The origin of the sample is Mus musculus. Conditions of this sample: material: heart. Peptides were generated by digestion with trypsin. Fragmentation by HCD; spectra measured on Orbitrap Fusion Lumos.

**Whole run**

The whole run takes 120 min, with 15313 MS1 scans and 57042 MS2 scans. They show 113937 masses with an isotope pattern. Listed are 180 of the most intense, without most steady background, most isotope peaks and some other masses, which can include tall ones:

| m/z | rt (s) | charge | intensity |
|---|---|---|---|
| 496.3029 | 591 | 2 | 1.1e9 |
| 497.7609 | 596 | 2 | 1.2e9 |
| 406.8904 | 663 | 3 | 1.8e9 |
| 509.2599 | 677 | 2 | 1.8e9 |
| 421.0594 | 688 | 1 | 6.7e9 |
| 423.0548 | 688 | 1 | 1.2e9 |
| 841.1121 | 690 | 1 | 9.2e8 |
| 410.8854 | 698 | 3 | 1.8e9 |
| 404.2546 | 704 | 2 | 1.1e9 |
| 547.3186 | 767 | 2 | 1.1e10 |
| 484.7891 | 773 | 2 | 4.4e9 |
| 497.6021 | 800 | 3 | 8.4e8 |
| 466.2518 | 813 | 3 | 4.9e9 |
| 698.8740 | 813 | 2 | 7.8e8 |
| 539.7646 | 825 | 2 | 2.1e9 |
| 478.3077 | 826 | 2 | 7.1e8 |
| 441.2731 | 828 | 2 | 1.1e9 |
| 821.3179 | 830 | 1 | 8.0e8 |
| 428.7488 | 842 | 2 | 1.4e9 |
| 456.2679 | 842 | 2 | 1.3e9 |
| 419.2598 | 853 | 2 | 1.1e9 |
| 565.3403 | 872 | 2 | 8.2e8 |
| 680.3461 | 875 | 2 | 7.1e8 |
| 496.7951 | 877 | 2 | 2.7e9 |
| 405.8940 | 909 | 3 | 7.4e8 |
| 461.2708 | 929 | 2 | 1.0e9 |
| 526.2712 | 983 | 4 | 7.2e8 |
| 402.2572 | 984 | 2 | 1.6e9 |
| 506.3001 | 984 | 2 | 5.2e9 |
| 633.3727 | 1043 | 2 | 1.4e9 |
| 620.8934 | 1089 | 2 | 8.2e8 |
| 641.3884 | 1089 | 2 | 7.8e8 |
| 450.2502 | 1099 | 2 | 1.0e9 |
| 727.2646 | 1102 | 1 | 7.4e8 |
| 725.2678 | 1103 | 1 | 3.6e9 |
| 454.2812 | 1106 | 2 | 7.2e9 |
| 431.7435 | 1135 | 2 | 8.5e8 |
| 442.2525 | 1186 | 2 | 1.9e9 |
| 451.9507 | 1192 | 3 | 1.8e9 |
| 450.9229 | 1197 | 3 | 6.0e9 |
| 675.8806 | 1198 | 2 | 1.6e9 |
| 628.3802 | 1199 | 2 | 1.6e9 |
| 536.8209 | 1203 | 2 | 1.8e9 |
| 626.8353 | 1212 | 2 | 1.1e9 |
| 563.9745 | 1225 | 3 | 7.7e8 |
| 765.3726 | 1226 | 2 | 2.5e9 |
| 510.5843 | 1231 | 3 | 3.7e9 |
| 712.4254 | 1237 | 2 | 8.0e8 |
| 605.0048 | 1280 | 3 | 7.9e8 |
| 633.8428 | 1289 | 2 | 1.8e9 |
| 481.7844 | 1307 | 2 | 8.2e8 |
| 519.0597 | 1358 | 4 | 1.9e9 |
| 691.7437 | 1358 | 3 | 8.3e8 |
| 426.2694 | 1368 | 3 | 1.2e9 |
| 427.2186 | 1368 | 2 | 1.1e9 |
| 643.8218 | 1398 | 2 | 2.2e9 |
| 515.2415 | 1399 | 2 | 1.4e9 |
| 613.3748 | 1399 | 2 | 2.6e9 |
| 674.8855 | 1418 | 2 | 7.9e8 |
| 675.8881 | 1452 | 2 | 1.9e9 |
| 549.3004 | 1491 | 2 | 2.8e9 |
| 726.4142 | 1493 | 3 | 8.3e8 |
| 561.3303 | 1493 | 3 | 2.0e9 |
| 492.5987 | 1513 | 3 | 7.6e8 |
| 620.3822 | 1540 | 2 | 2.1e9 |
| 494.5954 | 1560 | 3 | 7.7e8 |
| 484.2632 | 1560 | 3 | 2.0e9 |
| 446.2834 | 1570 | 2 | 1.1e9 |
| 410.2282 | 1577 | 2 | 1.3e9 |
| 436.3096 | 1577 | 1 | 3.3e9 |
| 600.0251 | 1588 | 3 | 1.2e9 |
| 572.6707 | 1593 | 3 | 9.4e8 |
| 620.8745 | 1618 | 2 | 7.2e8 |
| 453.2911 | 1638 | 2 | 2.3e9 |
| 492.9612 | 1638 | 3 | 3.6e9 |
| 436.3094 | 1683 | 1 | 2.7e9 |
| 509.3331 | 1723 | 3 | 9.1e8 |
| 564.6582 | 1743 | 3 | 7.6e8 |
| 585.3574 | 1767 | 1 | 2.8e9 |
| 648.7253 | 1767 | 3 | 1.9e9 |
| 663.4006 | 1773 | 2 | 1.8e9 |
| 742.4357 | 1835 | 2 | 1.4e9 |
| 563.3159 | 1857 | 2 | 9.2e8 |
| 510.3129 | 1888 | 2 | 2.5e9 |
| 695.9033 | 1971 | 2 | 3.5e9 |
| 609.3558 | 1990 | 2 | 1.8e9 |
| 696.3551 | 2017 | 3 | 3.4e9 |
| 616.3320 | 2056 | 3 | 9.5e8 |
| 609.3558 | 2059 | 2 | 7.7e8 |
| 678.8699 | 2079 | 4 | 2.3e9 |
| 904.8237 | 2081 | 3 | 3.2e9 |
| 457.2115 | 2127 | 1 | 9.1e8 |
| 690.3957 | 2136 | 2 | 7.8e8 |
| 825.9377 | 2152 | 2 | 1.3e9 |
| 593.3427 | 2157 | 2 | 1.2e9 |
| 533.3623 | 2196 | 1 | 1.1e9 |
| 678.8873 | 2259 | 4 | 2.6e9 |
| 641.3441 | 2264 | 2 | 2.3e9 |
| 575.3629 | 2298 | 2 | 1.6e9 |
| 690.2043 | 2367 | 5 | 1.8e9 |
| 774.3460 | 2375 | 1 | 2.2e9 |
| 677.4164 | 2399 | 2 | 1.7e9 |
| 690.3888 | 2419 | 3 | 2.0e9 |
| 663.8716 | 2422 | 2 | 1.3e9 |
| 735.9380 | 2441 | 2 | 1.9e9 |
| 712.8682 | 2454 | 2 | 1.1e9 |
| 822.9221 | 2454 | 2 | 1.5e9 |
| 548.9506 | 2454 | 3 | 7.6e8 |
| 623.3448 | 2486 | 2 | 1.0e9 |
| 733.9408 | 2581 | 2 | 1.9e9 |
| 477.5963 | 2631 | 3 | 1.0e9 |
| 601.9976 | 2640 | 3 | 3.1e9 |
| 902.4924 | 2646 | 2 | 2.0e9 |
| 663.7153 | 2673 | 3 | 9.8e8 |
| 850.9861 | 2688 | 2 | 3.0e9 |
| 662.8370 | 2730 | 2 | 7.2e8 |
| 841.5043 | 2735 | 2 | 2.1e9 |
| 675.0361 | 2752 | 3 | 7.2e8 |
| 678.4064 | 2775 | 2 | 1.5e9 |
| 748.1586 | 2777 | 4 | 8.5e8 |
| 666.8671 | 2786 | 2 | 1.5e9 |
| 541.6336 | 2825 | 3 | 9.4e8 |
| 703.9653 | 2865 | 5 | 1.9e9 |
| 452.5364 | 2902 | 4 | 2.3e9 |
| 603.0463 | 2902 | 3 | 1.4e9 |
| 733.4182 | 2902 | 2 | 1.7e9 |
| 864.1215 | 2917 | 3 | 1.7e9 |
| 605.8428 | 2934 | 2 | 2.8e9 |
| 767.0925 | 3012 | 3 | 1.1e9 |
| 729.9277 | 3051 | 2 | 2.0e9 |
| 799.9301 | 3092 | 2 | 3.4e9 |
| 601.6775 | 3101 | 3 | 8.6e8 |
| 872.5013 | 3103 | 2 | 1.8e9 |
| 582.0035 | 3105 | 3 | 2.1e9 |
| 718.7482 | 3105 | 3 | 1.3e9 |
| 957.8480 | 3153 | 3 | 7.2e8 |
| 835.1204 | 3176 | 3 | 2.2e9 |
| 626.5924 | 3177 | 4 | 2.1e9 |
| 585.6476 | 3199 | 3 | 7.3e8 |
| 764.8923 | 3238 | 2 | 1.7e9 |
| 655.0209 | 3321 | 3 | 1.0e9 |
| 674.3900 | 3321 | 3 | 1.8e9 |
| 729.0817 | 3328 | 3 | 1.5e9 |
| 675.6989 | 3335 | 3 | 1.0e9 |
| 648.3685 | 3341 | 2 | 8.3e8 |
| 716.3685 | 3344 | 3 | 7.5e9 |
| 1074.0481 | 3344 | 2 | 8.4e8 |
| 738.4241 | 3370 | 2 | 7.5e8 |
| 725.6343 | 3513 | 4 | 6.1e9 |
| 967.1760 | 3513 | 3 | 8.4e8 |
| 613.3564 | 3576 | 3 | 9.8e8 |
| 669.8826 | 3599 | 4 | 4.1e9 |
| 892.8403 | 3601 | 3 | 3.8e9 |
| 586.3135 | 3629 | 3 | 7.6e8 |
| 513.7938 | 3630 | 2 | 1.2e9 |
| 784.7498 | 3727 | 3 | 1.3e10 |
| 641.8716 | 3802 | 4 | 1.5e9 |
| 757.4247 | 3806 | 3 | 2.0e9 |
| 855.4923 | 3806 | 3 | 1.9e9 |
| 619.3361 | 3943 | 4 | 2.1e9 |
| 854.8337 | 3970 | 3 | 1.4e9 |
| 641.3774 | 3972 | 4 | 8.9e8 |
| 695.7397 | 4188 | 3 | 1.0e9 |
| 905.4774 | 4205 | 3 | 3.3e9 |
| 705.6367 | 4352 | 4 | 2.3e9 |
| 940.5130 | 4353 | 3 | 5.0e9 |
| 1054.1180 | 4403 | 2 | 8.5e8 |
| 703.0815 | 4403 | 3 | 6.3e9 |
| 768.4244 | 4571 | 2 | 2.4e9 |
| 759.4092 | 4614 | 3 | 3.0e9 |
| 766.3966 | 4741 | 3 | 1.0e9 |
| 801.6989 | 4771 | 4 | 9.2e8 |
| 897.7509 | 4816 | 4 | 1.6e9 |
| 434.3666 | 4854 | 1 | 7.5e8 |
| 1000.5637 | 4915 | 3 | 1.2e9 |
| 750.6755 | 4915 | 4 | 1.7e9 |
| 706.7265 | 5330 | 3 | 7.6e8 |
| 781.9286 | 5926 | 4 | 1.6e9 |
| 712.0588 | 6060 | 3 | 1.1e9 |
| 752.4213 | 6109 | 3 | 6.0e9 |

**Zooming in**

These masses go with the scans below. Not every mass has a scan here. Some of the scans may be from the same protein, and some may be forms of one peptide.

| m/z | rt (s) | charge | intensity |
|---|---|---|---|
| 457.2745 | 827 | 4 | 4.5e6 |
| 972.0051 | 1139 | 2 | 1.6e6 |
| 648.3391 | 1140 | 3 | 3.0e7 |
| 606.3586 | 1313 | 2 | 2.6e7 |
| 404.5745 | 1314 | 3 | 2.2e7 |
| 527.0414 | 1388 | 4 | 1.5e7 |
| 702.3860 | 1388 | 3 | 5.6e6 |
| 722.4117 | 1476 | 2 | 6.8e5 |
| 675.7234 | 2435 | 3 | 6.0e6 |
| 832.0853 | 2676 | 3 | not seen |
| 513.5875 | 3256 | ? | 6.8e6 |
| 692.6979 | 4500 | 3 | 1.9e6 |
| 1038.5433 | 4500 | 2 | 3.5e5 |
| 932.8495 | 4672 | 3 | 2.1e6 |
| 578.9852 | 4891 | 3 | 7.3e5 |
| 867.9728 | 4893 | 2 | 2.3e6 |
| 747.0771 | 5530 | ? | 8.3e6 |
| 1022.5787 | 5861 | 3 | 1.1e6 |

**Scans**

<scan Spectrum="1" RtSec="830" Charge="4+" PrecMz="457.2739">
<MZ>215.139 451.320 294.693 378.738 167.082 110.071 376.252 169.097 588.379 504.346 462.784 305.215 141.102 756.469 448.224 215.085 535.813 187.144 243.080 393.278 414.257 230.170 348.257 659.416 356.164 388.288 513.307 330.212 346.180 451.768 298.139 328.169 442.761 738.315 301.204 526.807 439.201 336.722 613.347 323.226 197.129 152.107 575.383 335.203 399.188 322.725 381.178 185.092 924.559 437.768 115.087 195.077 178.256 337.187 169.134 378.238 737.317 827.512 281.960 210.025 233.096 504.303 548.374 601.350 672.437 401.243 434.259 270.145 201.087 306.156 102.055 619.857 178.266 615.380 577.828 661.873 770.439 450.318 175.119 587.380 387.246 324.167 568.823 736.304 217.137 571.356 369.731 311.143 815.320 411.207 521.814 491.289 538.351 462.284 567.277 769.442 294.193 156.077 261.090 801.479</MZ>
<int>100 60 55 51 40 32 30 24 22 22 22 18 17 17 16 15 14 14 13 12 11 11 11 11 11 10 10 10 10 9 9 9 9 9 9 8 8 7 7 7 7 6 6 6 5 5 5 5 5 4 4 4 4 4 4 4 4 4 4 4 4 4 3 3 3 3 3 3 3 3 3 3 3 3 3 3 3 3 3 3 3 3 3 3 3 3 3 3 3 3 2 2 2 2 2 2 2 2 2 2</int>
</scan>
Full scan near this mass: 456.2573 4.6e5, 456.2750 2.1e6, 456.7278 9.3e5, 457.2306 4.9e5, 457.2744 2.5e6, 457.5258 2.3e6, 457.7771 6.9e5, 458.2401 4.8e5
Annotated peaks: 451.320 is y1 | 588.379 is y2 | 294.693 is y2^2 | 659.416 is y3 | 330.212 is y3^2 | 756.469 is y4 | 378.738 is y4^2 | 827.512 is y5 | 414.257 is y5^2 | 924.559 is y6 | 462.784 is y6^2 | 513.307 is y7^2 | 577.828 is y8^2 | 613.347 is y9^2 | 661.873 is y10^2 | 504.346 is b2 | 301.204 is b3^2 | 672.437 is b4 | 336.722 is b4^2 | 801.479 is b5 | 401.243 is b5^2 | 451.768 is b6^2 | 535.813 is b8^2 | 619.857 is b10^2 | 571.356 is y2-17 | 504.303 is y7-18^2 | 568.823 is y8-18^2 | 442.761 is b6-18^2 | 491.289 is b7-18^2 | 526.807 is b8-18^2 | 141.102 is internal PA-28 | 169.097 is internal PA | 201.087 is internal AE | 270.145 is internal TPA | 298.139 is internal PAE | 306.156 is internal PAH | 337.187 is internal PAPA | 399.188 is internal PAET | 567.277 is internal PAETPA | 102.055 is imm E | 110.071 is imm H | 305.215 is intact tag
Rank 1: AK(tmtpro)PAETPAPAHK(tmtpro) (confidence 0.99)

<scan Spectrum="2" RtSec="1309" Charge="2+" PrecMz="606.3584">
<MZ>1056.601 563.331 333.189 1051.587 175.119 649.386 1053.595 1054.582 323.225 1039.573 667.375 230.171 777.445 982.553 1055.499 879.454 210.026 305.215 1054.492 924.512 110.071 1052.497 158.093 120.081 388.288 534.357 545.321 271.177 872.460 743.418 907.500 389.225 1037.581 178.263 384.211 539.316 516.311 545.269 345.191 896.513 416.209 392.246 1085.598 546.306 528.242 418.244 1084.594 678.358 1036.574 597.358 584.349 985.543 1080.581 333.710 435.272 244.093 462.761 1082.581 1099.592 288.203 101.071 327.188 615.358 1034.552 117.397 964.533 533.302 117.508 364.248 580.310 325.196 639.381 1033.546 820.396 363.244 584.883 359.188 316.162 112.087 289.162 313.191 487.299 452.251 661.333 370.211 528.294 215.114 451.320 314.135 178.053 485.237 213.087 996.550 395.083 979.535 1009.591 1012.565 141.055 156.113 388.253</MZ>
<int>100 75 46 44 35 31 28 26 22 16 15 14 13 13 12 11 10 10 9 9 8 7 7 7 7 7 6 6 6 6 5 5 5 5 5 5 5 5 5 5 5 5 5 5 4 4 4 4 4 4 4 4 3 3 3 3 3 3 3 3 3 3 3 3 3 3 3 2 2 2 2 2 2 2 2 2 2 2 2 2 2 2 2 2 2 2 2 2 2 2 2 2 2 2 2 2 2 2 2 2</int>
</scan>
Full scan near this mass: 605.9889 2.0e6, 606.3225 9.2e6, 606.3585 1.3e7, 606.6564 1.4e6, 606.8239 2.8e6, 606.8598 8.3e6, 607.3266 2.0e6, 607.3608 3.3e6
Annotated peaks: 175.119 is y1 | 288.203 is y2 | 435.272 is y3 | 563.331 is y4 | 678.358 is y5 | 534.357 is b2 | 649.386 is b3 | 777.445 is b4 | 389.225 is b4^2 | 924.512 is b5 | 462.761 is b5^2 | 158.093 is y1-17 | 271.177 is y2-17 | 418.244 is y3-17 | 545.321 is y4-18 | 546.306 is y4-17 | 661.333 is y5-17 | 896.513 is a5 | 597.358 is p-18^2 | 101.071 is imm Q | 112.087 is imm R-17 | 120.081 is imm F | 305.215 is intact tag
Rank 1: K(tmtpro)TDQFLR (confidence 0.35); else (tmtpro)-KTDQFLR (confidence 0.15)

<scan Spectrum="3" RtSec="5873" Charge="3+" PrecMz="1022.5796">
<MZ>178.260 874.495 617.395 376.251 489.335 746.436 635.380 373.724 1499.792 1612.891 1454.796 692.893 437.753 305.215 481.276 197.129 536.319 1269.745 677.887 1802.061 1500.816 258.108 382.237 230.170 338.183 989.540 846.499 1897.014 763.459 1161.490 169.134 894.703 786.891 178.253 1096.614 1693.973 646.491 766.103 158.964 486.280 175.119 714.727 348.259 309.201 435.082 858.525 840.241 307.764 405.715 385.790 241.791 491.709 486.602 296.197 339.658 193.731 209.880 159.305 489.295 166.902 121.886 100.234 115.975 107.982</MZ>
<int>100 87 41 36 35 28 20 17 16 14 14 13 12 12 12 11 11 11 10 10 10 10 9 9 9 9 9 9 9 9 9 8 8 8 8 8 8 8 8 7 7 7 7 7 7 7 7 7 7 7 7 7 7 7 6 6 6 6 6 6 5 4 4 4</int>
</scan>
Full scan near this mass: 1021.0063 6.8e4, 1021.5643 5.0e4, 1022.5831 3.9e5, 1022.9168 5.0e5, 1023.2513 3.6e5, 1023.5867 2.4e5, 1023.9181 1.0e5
Annotated peaks: 175.119 is y1 | 338.183 is y2 | 536.319 is y4 | 1269.745 is y8 | 635.380 is y8^2 | 692.893 is y9^2 | 1499.792 is y10 | 1612.891 is y11 | 1096.614 is y17^2 | 376.251 is b1 | 489.335 is b2 | 617.395 is b3 | 746.436 is b4 | 874.495 is b5 | 989.540 is y15-18^2 | 348.259 is a1 | 846.499 is a5 | 169.134 is internal PV-28 | 197.129 is internal PV | 258.108 is internal QE | 296.197 is internal PVV | 481.276 is internal PVVNA | 305.215 is intact tag
Rank 1: (tmtpro)-ALQEQPVVNAVIDDATK(tmtpro)EVVYR (confidence 0.99)

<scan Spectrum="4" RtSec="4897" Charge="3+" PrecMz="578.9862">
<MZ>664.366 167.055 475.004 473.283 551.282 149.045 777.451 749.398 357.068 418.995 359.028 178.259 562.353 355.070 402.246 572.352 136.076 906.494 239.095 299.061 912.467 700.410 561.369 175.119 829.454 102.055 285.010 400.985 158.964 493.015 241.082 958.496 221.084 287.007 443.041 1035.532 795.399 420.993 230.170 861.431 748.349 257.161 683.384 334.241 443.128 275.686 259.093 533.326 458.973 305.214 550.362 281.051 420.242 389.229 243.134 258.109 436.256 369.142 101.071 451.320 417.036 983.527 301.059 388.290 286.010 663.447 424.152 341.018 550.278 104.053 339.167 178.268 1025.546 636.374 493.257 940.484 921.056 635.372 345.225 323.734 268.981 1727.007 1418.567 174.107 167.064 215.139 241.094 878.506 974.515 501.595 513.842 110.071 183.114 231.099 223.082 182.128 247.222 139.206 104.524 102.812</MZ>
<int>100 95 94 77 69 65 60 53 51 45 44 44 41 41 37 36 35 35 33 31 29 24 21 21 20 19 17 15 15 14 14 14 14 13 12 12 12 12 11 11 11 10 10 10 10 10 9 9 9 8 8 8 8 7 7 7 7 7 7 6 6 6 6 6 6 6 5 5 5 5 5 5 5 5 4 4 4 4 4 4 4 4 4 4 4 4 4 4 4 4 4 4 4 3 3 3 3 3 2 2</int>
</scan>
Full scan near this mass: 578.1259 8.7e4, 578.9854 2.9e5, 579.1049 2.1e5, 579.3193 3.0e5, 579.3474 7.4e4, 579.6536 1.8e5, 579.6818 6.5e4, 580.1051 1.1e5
Annotated peaks: 175.119 is y1 | 345.225 is y3 | 402.246 is y4 | 473.283 is y5 | 572.352 is y6 | 700.410 is y7 | 829.454 is y8 | 958.496 is y9 | 436.256 is b1 | 551.282 is b2 | 664.366 is b3 | 777.451 is b4 | 906.494 is b5 | 1035.532 is b6 | 257.161 is y2-17 | 683.384 is y7-17 | 940.484 is y9-18 | 636.374 is a3 | 101.071 is imm Q | 102.055 is imm E | 104.053 is imm M | 305.214 is intact tag
Rank 1: (tmtpro)-MDLLEEQVAGAVR (confidence 0.99)

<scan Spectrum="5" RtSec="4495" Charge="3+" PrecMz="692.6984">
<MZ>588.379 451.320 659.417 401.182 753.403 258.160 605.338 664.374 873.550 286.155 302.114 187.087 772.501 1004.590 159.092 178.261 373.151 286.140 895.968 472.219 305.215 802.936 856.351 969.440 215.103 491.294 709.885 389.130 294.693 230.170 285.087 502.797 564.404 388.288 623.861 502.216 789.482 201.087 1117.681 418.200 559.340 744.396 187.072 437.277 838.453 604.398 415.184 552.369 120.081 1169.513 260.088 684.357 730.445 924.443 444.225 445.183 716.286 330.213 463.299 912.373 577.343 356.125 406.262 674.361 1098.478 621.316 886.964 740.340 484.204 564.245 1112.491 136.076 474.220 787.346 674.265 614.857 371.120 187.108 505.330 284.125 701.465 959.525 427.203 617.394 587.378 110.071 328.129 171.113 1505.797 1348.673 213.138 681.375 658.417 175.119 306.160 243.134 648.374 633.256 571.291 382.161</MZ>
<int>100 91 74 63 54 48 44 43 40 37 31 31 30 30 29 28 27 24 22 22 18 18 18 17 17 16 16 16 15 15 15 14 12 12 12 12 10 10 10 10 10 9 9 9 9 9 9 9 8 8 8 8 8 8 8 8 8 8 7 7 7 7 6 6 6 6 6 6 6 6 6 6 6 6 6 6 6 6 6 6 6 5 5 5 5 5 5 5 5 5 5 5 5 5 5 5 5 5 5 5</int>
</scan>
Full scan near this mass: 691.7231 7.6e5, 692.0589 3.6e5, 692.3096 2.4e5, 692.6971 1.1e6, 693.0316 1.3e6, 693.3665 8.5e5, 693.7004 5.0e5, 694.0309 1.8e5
Annotated peaks: 451.320 is y1 | 588.379 is y2 | 294.693 is y2^2 | 659.417 is y3 | 330.213 is y3^2 | 772.501 is y4 | 873.550 is y5 | 437.277 is y5^2 | 1004.590 is y6 | 502.797 is y6^2 | 1117.681 is y7 | 559.340 is y7^2 | 623.861 is y8^2 | 681.375 is y9^2 | 709.885 is y10^2 | 1505.797 is y11 | 753.403 is y11^2 | 802.936 is y12^2 | 838.453 is y13^2 | 895.968 is y14^2 | 286.155 is b2 | 401.182 is b3 | 472.219 is b4 | 571.291 is b5 | 614.857 is y8-18^2 | 744.396 is y11-18^2 | 886.964 is y14-18^2 | 258.160 is a2 | 444.225 is a4 | 171.113 is internal AV | 187.072 is internal DA | 187.108 is internal VS | 243.134 is internal EL | 260.088 is internal SGD | 286.140 is internal DAV | 302.114 is internal WD | 373.151 is internal WDA | 389.130 is internal SGDE | 415.184 is internal GDEL | 110.071 is imm H | 159.092 is imm W | 305.215 is intact tag
Rank 1: VWDAVSGDELMTLAHK(tmtpro) (confidence 0.99)

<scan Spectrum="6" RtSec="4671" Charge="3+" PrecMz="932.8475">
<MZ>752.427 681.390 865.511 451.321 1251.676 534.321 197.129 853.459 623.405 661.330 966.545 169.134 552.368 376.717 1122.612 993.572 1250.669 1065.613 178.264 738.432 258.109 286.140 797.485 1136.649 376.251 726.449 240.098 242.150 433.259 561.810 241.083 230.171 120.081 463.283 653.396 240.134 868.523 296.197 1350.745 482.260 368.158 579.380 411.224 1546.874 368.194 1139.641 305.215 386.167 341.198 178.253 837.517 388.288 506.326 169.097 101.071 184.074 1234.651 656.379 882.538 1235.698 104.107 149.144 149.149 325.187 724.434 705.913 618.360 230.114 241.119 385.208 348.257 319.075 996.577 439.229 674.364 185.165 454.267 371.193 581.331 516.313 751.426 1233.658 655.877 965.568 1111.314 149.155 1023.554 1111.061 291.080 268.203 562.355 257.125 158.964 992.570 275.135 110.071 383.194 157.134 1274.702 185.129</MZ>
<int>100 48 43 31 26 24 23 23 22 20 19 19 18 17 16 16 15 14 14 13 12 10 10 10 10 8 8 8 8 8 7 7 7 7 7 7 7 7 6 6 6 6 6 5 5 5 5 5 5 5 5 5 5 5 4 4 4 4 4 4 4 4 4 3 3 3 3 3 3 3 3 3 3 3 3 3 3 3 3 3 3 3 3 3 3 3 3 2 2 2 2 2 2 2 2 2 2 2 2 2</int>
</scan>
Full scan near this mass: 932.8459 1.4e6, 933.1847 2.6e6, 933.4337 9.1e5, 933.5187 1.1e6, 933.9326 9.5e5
Annotated peaks: 451.321 is y1 | 552.368 is y2 | 623.405 is y3 | 738.432 is y4 | 853.459 is y5 | 966.545 is y6 | 1065.613 is y7 | 1136.649 is y8 | 1251.676 is y9 | 1350.745 is y10 | 1546.874 is y12 | 376.251 is b1 | 463.283 is b2 | 534.321 is b3 | 681.390 is b4 | 752.427 is b5 | 865.511 is b6 | 993.572 is b7 | 1122.612 is b8 | 1250.669 is b9 | 1234.651 is y9-17 | 516.313 is b3-18 | 348.257 is a1 | 506.326 is a3 | 653.396 is a4 | 724.434 is a5 | 837.517 is a6 | 157.134 is internal AL-28 | 169.134 is internal PV-28 | 185.129 is internal AL | 197.129 is internal PV | 230.114 is internal QE-28 | 240.098 is internal QE-18 | 242.150 is internal LQ | 258.109 is internal QE | 286.140 is internal VN(deam)A | 296.197 is internal PVV | 325.187 is internal QPV | 368.158 is internal QEQ-18 | 371.193 is internal LQE | 385.208 is internal VVN(deam)A | 386.167 is internal QEQ | 411.224 is internal PVVN(deam) | 482.260 is internal PVVN(deam)A | 581.331 is internal PVVN(deam)AV | 101.071 is imm Q | 120.081 is imm F | 305.215 is intact tag
Rank 1: (tmtpro)-ASAFALQEQPVVN(deam)AVIDDATK(tmtpro) (confidence 0.99)

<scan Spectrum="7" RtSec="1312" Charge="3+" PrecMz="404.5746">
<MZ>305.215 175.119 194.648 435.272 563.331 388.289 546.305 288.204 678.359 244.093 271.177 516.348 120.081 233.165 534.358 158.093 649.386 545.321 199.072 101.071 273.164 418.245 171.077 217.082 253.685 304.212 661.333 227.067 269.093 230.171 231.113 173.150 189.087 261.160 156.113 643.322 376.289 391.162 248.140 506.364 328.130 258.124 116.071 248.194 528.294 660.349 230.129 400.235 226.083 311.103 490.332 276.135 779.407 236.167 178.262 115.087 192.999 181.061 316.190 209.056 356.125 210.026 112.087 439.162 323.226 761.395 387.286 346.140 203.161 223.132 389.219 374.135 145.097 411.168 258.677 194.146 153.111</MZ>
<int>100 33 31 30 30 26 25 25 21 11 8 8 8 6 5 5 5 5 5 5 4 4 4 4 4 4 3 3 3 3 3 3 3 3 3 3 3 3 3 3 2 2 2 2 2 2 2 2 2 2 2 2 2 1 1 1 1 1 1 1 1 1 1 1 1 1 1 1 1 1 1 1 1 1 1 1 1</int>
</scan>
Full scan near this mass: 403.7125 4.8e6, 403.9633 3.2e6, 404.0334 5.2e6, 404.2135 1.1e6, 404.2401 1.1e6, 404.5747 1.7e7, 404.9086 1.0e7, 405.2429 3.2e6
Annotated peaks: 175.119 is y1 | 288.204 is y2 | 435.272 is y3 | 563.331 is y4 | 678.359 is y5 | 779.407 is y6 | 534.358 is b2 | 649.386 is b3 | 158.093 is y1-17 | 271.177 is y2-17 | 418.245 is y3-17 | 545.321 is y4-18 | 546.305 is y4-17 | 660.349 is y5-18 | 661.333 is y5-17 | 761.395 is y6-18 | 516.348 is b2-18 | 258.677 is b2-18^2 | 316.190 is b3-18^2 | 506.364 is a2 | 189.087 is internal TD-28 | 199.072 is internal TD-18 | 217.082 is internal TD | 233.165 is internal FL-28 | 244.093 is internal DQ | 248.140 is internal QF-28 | 261.160 is internal FL | 276.135 is internal QF | 389.219 is internal QFL | 391.162 is internal DQF | 101.071 is imm Q | 112.087 is imm R-17 | 120.081 is imm F | 305.215 is intact tag
Rank 1: K(tmtpro)TDQFLR (confidence 0.65); else (tmtpro)-KTDQFLR (confidence 0.30)

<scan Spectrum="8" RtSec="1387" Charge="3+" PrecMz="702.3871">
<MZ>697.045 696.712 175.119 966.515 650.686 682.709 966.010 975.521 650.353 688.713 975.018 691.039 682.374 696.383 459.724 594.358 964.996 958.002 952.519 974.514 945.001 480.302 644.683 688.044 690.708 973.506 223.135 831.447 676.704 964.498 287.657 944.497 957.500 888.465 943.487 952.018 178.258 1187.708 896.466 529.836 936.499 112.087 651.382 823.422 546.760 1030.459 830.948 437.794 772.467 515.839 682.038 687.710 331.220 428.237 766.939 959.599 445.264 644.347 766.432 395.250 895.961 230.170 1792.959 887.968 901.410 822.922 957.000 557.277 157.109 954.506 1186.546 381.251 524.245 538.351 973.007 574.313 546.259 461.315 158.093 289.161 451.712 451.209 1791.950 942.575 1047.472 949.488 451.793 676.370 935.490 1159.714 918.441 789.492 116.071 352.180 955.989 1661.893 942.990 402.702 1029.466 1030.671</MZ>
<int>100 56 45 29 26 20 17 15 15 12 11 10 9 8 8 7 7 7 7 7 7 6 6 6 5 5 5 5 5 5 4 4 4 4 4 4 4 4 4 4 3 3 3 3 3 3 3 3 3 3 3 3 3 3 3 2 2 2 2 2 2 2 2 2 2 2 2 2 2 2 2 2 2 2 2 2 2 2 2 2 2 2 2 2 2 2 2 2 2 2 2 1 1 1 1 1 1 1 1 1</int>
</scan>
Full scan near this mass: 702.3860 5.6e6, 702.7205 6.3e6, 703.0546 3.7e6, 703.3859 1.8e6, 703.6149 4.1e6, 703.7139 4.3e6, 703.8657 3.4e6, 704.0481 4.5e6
Annotated peaks: 175.119 is y1 | 331.220 is y2 | 445.264 is y3 | 223.135 is y3^2 | 287.657 is y4^2 | 352.180 is y5^2 | 402.702 is y6^2 | 918.441 is y7 | 459.724 is y7^2 | 524.245 is y8^2 | 822.922 is y14^2 | 461.315 is b1 | 789.492 is b4 | 395.250 is b4^2 | 451.793 is b5^2 | 959.599 is b6 | 480.302 is b6^2 | 529.836 is b7^2 | 1187.708 is b8 | 594.358 is b8^2 | 651.382 is b9^2 | 766.432 is b11^2 | 830.948 is b12^2 | 887.968 is b13^2 | 966.010 is b14^2 | 157.109 is y1-18 | 158.093 is y1-17 | 428.237 is y3-17 | 557.277 is y4-17 | 901.410 is y7-17 | 451.209 is y7-17^2 | 1029.466 is y8-18 | 1030.459 is y8-17 | 1186.546 is y10-17 | 772.467 is b4-17 | 942.575 is b6-17 | 957.500 is b14-17^2 | 1159.714 is a8 | 696.383 is p-18^3 | 696.712 is p-17^3 | 112.087 is imm R-17 | 451.712 is y7-17^2 M+1 | 697.045 is p-17^3 M+1 | 766.939 is b11^2 M+1 | 823.422 is y14^2 M+1 | 831.447 is b12^2 M+1 | 888.465 is b13^2 M+1 | 958.002 is b14-17^2 M+1 | 966.515 is b14^2 M+1
Rank 1: (tmtpro)-RLSQIGVENTEENRR (confidence 0.99)

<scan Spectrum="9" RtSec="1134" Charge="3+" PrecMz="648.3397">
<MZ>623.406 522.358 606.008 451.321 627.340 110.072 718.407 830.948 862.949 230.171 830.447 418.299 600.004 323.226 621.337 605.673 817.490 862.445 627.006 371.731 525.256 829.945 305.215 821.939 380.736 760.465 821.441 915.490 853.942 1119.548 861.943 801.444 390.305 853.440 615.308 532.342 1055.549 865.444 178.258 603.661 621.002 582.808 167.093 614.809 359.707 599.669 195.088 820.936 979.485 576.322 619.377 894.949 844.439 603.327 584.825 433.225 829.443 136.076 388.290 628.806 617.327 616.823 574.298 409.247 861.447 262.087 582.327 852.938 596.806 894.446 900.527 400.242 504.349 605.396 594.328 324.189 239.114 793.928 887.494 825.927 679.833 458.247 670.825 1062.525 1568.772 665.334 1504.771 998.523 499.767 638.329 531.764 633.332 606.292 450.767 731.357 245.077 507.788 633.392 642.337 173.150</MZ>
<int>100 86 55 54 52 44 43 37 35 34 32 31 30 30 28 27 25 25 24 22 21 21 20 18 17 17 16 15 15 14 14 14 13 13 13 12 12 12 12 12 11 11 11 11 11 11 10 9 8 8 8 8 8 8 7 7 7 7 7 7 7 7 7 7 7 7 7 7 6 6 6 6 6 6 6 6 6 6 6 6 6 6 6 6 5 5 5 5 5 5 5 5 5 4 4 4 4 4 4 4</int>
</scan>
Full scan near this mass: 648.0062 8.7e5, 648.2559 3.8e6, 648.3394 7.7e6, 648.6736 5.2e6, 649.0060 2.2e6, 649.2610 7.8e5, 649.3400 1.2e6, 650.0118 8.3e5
Annotated peaks: 451.321 is y1 | 522.358 is y2 | 623.406 is y3 | 760.465 is y4 | 380.736 is y4^2 | 817.490 is y5 | 409.247 is y5^2 | 418.299 is b1 | 532.342 is b2 | 718.407 is b4 | 865.444 is b5 | 979.485 is b6 | 605.396 is y3-18 | 371.731 is y4-18^2 | 400.242 is y5-18^2 | 900.527 is y6-64 | 801.444 is b5-64 | 915.490 is b6-64 | 1062.525 is b7-64 | 1119.548 is b8-64 | 390.305 is a1 | 504.349 is a2 | 619.377 is a3 | 627.006 is p-64^3 | 642.337 is p-18^3 | 110.072 is imm H | 305.215 is intact tag | 627.340 is p-64^3 M+1
Rank 1: (tmtpro)-INDAM(ox)NM(ox)GHTAK(tmtpro) (confidence 0.99)

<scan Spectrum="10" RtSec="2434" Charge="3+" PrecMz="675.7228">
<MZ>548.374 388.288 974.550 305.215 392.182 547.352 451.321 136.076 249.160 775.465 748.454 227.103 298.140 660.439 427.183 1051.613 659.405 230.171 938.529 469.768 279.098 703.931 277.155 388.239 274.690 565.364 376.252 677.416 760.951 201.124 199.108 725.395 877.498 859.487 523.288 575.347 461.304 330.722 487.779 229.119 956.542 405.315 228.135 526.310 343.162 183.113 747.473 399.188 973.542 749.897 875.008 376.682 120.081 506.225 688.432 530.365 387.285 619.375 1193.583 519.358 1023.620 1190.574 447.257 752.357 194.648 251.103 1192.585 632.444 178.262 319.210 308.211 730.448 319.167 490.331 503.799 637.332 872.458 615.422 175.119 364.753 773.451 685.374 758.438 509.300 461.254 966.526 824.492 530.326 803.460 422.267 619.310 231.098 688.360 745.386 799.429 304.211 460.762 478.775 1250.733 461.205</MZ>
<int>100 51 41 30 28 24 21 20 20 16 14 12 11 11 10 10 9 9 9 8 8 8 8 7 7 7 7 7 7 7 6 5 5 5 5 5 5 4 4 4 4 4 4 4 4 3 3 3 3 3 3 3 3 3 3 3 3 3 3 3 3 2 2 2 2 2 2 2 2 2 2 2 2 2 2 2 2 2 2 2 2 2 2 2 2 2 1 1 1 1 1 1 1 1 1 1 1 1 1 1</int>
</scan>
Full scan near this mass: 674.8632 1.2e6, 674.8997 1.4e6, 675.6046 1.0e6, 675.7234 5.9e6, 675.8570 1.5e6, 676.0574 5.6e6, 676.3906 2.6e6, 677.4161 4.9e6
Annotated peaks: 451.321 is y1 | 548.374 is y2 | 274.690 is y2^2 | 677.416 is y3 | 748.454 is y4 | 877.498 is y5 | 974.550 is y6 | 487.779 is y6^2 | 703.931 is y7^2 | 760.951 is y8^2 | 875.008 is y10^2 | 956.542 is y11^2 | 277.155 is b2 | 392.182 is b3 | 619.310 is b5 | 1051.613 is b6 | 526.310 is b6^2 | 530.365 is y2-18 | 659.405 is y3-18 | 730.448 is y4-18 | 859.487 is y5-18 | 478.775 is y6-18^2 | 249.160 is a2 | 1023.620 is a6 | 199.108 is internal PE-28 | 201.124 is internal DL-28 | 227.103 is internal PE | 228.135 is internal LN | 229.119 is internal DL | 251.103 is internal YD-28 | 279.098 is internal YD | 298.140 is internal PEA | 343.162 is internal DLN | 427.183 is internal PEAE | 506.225 is internal YDLN | 519.358 is internal NK(tmtpro)-28 | 547.352 is internal NK(tmtpro) | 660.439 is internal LNK(tmtpro) | 773.451 is internal NK(tmtpro)PE | 775.465 is internal DLNK(tmtpro) | 136.076 is imm Y | 305.215 is intact tag
Rank 1: IYDLNK(tmtpro)PEAEPK(tmtpro) (confidence 0.99)

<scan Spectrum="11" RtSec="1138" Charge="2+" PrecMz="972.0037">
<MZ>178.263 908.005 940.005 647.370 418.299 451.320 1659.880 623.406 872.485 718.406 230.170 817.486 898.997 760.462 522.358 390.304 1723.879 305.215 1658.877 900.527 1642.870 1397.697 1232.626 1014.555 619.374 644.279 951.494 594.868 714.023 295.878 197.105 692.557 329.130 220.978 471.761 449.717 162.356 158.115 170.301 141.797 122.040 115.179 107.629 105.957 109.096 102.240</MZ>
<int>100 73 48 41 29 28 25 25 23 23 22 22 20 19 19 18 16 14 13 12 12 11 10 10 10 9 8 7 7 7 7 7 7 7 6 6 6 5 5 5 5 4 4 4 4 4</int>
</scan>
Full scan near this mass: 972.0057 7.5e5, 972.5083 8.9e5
Same neutral mass as scan 9, in a different charge state and at about the same time. Shared peaks include scan 9's b1, b4, y1, y2, y3, y4 and y5.
Annotated peaks: 451.320 is y1 | 522.358 is y2 | 623.406 is y3 | 760.462 is y4 | 817.486 is y5 | 418.299 is b1 | 647.370 is b3 | 718.406 is b4 | 900.527 is y6-64 | 390.304 is a1 | 619.374 is a3 | 940.005 is p-64^2 | 305.215 is intact tag
Rank 1: (tmtpro)-INDAM(ox)NM(ox)GHTAK(tmtpro) (confidence 0.99)

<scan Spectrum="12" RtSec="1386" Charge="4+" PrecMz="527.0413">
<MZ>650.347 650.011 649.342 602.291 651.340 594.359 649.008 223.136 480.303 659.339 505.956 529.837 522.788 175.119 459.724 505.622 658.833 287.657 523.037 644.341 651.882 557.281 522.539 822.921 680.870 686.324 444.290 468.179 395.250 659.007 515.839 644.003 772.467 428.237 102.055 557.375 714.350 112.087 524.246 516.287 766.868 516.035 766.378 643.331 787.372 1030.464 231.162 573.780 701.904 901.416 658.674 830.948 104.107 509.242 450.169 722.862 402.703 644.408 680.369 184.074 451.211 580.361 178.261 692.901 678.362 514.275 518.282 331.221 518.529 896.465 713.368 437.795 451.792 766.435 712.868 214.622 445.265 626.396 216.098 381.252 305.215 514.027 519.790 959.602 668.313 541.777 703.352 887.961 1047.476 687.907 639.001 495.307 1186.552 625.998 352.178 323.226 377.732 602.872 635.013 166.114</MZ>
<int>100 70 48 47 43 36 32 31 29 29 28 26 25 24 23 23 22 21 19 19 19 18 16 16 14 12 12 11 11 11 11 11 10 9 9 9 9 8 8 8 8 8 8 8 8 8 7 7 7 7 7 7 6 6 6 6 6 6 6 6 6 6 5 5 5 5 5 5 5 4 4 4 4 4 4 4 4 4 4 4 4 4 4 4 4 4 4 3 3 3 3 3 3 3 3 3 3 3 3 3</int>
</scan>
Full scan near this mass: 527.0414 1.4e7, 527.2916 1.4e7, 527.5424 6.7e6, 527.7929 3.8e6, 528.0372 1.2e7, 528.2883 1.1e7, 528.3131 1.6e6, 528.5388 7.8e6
Same neutral mass as scan 8, at another charge and at about the same time. Recurring here: that scan's y3, y3^2, y4^2, y5^2, y6^2, y7^2, y8^2 and y14^2.
Annotated peaks: 175.119 is y1 | 331.221 is y2 | 166.114 is y2^2 | 445.265 is y3 | 223.136 is y3^2 | 287.657 is y4^2 | 703.352 is y5 | 352.178 is y5^2 | 402.703 is y6^2 | 459.724 is y7^2 | 1047.476 is y8 | 524.246 is y8^2 | 573.780 is y9^2 | 602.291 is y10^2 | 658.833 is y11^2 | 722.862 is y12^2 | 766.378 is y13^2 | 822.921 is y14^2 | 231.162 is b1^2 | 395.250 is b4^2 | 451.792 is b5^2 | 959.602 is b6 | 480.303 is b6^2 | 529.837 is b7^2 | 594.359 is b8^2 | 701.904 is b10^2 | 830.948 is b12^2 | 887.961 is b13^2 | 428.237 is y3-17 | 214.622 is y3-17^2 | 557.281 is y4-17 | 686.324 is y5-17 | 787.372 is y6-17 | 901.416 is y7-17 | 451.211 is y7-17^2 | 1030.464 is y8-17 | 1186.552 is y10-17 | 714.350 is y12-17^2 | 557.375 is b2-17 | 644.408 is b3-17 | 772.467 is b4-17 | 692.901 is b10-18^2 | 522.539 is p-18^4 | 522.788 is p-17^4 | 216.098 is internal SQ | 102.055 is imm E | 112.087 is imm R-17 | 305.215 is intact tag | 523.037 is p-17^4 M+1 | 659.339 is y11^2 M+1
Rank 1: (tmtpro)-RLSQIGVENTEENRR (confidence 0.99)

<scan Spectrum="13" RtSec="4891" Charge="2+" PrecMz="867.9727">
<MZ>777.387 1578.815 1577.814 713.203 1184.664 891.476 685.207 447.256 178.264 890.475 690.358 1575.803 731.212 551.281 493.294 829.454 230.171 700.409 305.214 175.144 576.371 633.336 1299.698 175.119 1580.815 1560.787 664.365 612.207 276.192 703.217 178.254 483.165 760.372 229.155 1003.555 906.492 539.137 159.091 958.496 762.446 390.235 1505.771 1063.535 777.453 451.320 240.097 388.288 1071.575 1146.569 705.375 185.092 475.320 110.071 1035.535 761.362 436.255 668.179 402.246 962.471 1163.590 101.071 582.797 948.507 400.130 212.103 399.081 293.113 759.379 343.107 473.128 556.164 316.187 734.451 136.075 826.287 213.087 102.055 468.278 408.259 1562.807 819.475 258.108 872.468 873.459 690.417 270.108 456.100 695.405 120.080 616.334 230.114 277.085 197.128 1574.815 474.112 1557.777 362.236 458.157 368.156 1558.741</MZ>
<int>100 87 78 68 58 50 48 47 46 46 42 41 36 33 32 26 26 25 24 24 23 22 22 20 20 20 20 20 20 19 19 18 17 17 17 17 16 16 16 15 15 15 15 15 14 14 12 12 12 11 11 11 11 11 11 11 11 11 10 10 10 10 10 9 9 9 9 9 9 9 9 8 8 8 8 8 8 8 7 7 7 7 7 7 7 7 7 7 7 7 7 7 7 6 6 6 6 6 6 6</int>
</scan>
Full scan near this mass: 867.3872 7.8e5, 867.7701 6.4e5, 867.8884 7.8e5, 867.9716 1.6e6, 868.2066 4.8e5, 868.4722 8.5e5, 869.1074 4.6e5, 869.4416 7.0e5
Same neutral mass as scan 4, at another charge and at about the same time. Shared peaks include scan 4's b4, b5, b6, y1, y4, y7, y8 and y9.
Annotated peaks: 175.119 is y1 | 402.246 is y4 | 700.409 is y7 | 829.454 is y8 | 958.496 is y9 | 1071.575 is y10 | 1184.664 is y11 | 1299.698 is y12 | 436.255 is b1 | 551.281 is b2 | 664.365 is b3 | 777.453 is b4 | 906.492 is b5 | 1035.535 is b6 | 1163.590 is b7 | 1146.569 is b7-17 | 408.259 is a1 | 101.071 is imm Q | 102.055 is imm E | 305.214 is intact tag
Rank 1: (tmtpro)-MDLLEEQVAGAVR (confidence 0.99)

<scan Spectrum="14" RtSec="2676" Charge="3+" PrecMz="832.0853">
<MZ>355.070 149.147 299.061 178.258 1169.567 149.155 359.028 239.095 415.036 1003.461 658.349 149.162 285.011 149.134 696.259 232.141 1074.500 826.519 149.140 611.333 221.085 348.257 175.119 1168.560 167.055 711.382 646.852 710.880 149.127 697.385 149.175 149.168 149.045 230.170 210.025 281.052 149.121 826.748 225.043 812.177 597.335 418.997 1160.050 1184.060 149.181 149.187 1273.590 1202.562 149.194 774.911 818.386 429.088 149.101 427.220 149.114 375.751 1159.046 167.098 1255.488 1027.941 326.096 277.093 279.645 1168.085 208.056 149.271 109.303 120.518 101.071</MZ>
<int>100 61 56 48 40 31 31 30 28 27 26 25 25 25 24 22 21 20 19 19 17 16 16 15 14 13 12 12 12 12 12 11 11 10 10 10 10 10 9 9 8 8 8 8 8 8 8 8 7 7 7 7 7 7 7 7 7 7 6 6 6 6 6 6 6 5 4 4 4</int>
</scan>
Annotated peaks: 175.119 is y1 | 232.141 is y2 | 658.349 is y6 | 818.386 is y7 | 1003.461 is y9 | 1074.500 is y10 | 1202.562 is y11 | 1273.590 is y12 | 611.333 is b8^2 | 646.852 is b9^2 | 710.880 is b10^2 | 774.911 is b12^2 | 101.071 is imm Q | 711.382 is b10^2 M+1
Rank 1: (tmtpro)-FRGLEEGQAQAGQC(cam)PSLEGR (confidence 0.90)

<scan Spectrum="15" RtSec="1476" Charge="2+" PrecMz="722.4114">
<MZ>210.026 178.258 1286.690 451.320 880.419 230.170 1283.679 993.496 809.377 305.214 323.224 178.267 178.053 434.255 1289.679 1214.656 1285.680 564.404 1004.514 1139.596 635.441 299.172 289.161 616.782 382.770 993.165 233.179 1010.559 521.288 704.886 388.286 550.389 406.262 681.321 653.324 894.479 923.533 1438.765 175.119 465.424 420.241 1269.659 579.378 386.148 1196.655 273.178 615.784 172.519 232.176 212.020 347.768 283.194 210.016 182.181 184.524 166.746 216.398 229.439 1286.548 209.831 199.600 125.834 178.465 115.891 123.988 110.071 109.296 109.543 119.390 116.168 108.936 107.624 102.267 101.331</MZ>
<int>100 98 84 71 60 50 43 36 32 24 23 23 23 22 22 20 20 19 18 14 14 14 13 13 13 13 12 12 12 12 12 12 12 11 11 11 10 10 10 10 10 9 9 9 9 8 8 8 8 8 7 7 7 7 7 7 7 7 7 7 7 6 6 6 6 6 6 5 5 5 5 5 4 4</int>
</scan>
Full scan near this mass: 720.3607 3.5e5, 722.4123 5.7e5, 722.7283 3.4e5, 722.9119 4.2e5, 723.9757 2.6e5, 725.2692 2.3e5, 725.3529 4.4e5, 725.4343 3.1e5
Annotated peaks: 451.320 is y1 | 564.404 is y2 | 635.441 is y3 | 923.533 is y5 | 1010.559 is y6 | 434.255 is b1 | 521.288 is b2 | 681.321 is b3 | 809.377 is b4 | 880.419 is b5 | 993.496 is b6 | 406.262 is a1 | 653.324 is a3 | 305.214 is intact tag
Rank 1: (tmtpro)-ESC(cam)QAIK(tmtpro) (confidence 0.99)

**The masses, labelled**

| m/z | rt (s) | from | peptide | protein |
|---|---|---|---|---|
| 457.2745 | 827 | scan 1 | AK(tmtpro)PAETPAPAHK(tmtpro) | Dlst |
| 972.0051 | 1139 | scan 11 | (tmtpro)-INDAM(ox)NM(ox)GHTAK(tmtpro) | Coq9 |
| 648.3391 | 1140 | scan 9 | (tmtpro)-INDAM(ox)NM(ox)GHTAK(tmtpro) | Coq9 |
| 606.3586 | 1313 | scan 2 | K(tmtpro)TDQFLR (only a guess) | Coq9, if the peptide is right |
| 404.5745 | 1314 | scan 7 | K(tmtpro)TDQFLR (site uncertain) | Coq9 |
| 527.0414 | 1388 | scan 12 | (tmtpro)-RLSQIGVENTEENRR | Aldoc |
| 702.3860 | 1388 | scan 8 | (tmtpro)-RLSQIGVENTEENRR | Aldoc |
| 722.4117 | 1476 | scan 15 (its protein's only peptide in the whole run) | (tmtpro)-ESC(cam)QAIK(tmtpro) | Hyal1 (rests on one peptide) |
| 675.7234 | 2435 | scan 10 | IYDLNK(tmtpro)PEAEPK(tmtpro) | Strap |
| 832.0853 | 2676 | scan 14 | (tmtpro)-FRGLEEGQAQAGQC(cam)PSLEGR | Emilin1 |
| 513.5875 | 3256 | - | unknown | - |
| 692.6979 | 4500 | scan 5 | VWDAVSGDELMTLAHK(tmtpro) | Strap |
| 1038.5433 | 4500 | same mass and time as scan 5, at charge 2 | VWDAVSGDELMTLAHK(tmtpro) | Strap |
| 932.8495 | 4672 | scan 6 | (tmtpro)-ASAFALQEQPVVN(deam)AVIDDATK(tmtpro) | Dlst |
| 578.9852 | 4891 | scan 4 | (tmtpro)-MDLLEEQVAGAVR | Emilin1 |
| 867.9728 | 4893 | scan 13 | (tmtpro)-MDLLEEQVAGAVR | Emilin1 |
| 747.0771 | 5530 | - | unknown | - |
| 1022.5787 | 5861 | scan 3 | (tmtpro)-ALQEQPVVNAVIDDATK(tmtpro)EVVYR | Dlst |

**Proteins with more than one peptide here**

- Scans 1, 3 and 6: 3 peptides of Dihydrolipoyllysine-residue succinyltransferase component of 2-oxoglutarate dehydrogenase complex, mitochondrial (Dlst, Q9D2G2). These scans cover residues 154-165 and 288-313 of its 454 residues.
- Scans 4, 13 and 14: 2 peptides of EMILIN-1 (Emilin1, Q99K41). These scans cover residues 465-477 and 708-727 of its 1017 residues.
- Scans 5 and 10: 2 peptides of Serine-threonine kinase receptor-associated protein (Strap, Q9Z1Z2). These scans cover residues 85-100 and 126-137 of its 350 residues.
- Scans 7, 9 and 11: 2 peptides of Ubiquinone biosynthesis protein COQ9, mitochondrial (Coq9, Q8K1Z0). These scans cover residues 172-178 and 272-283 of its 313 residues. Scan 2 may belong here too.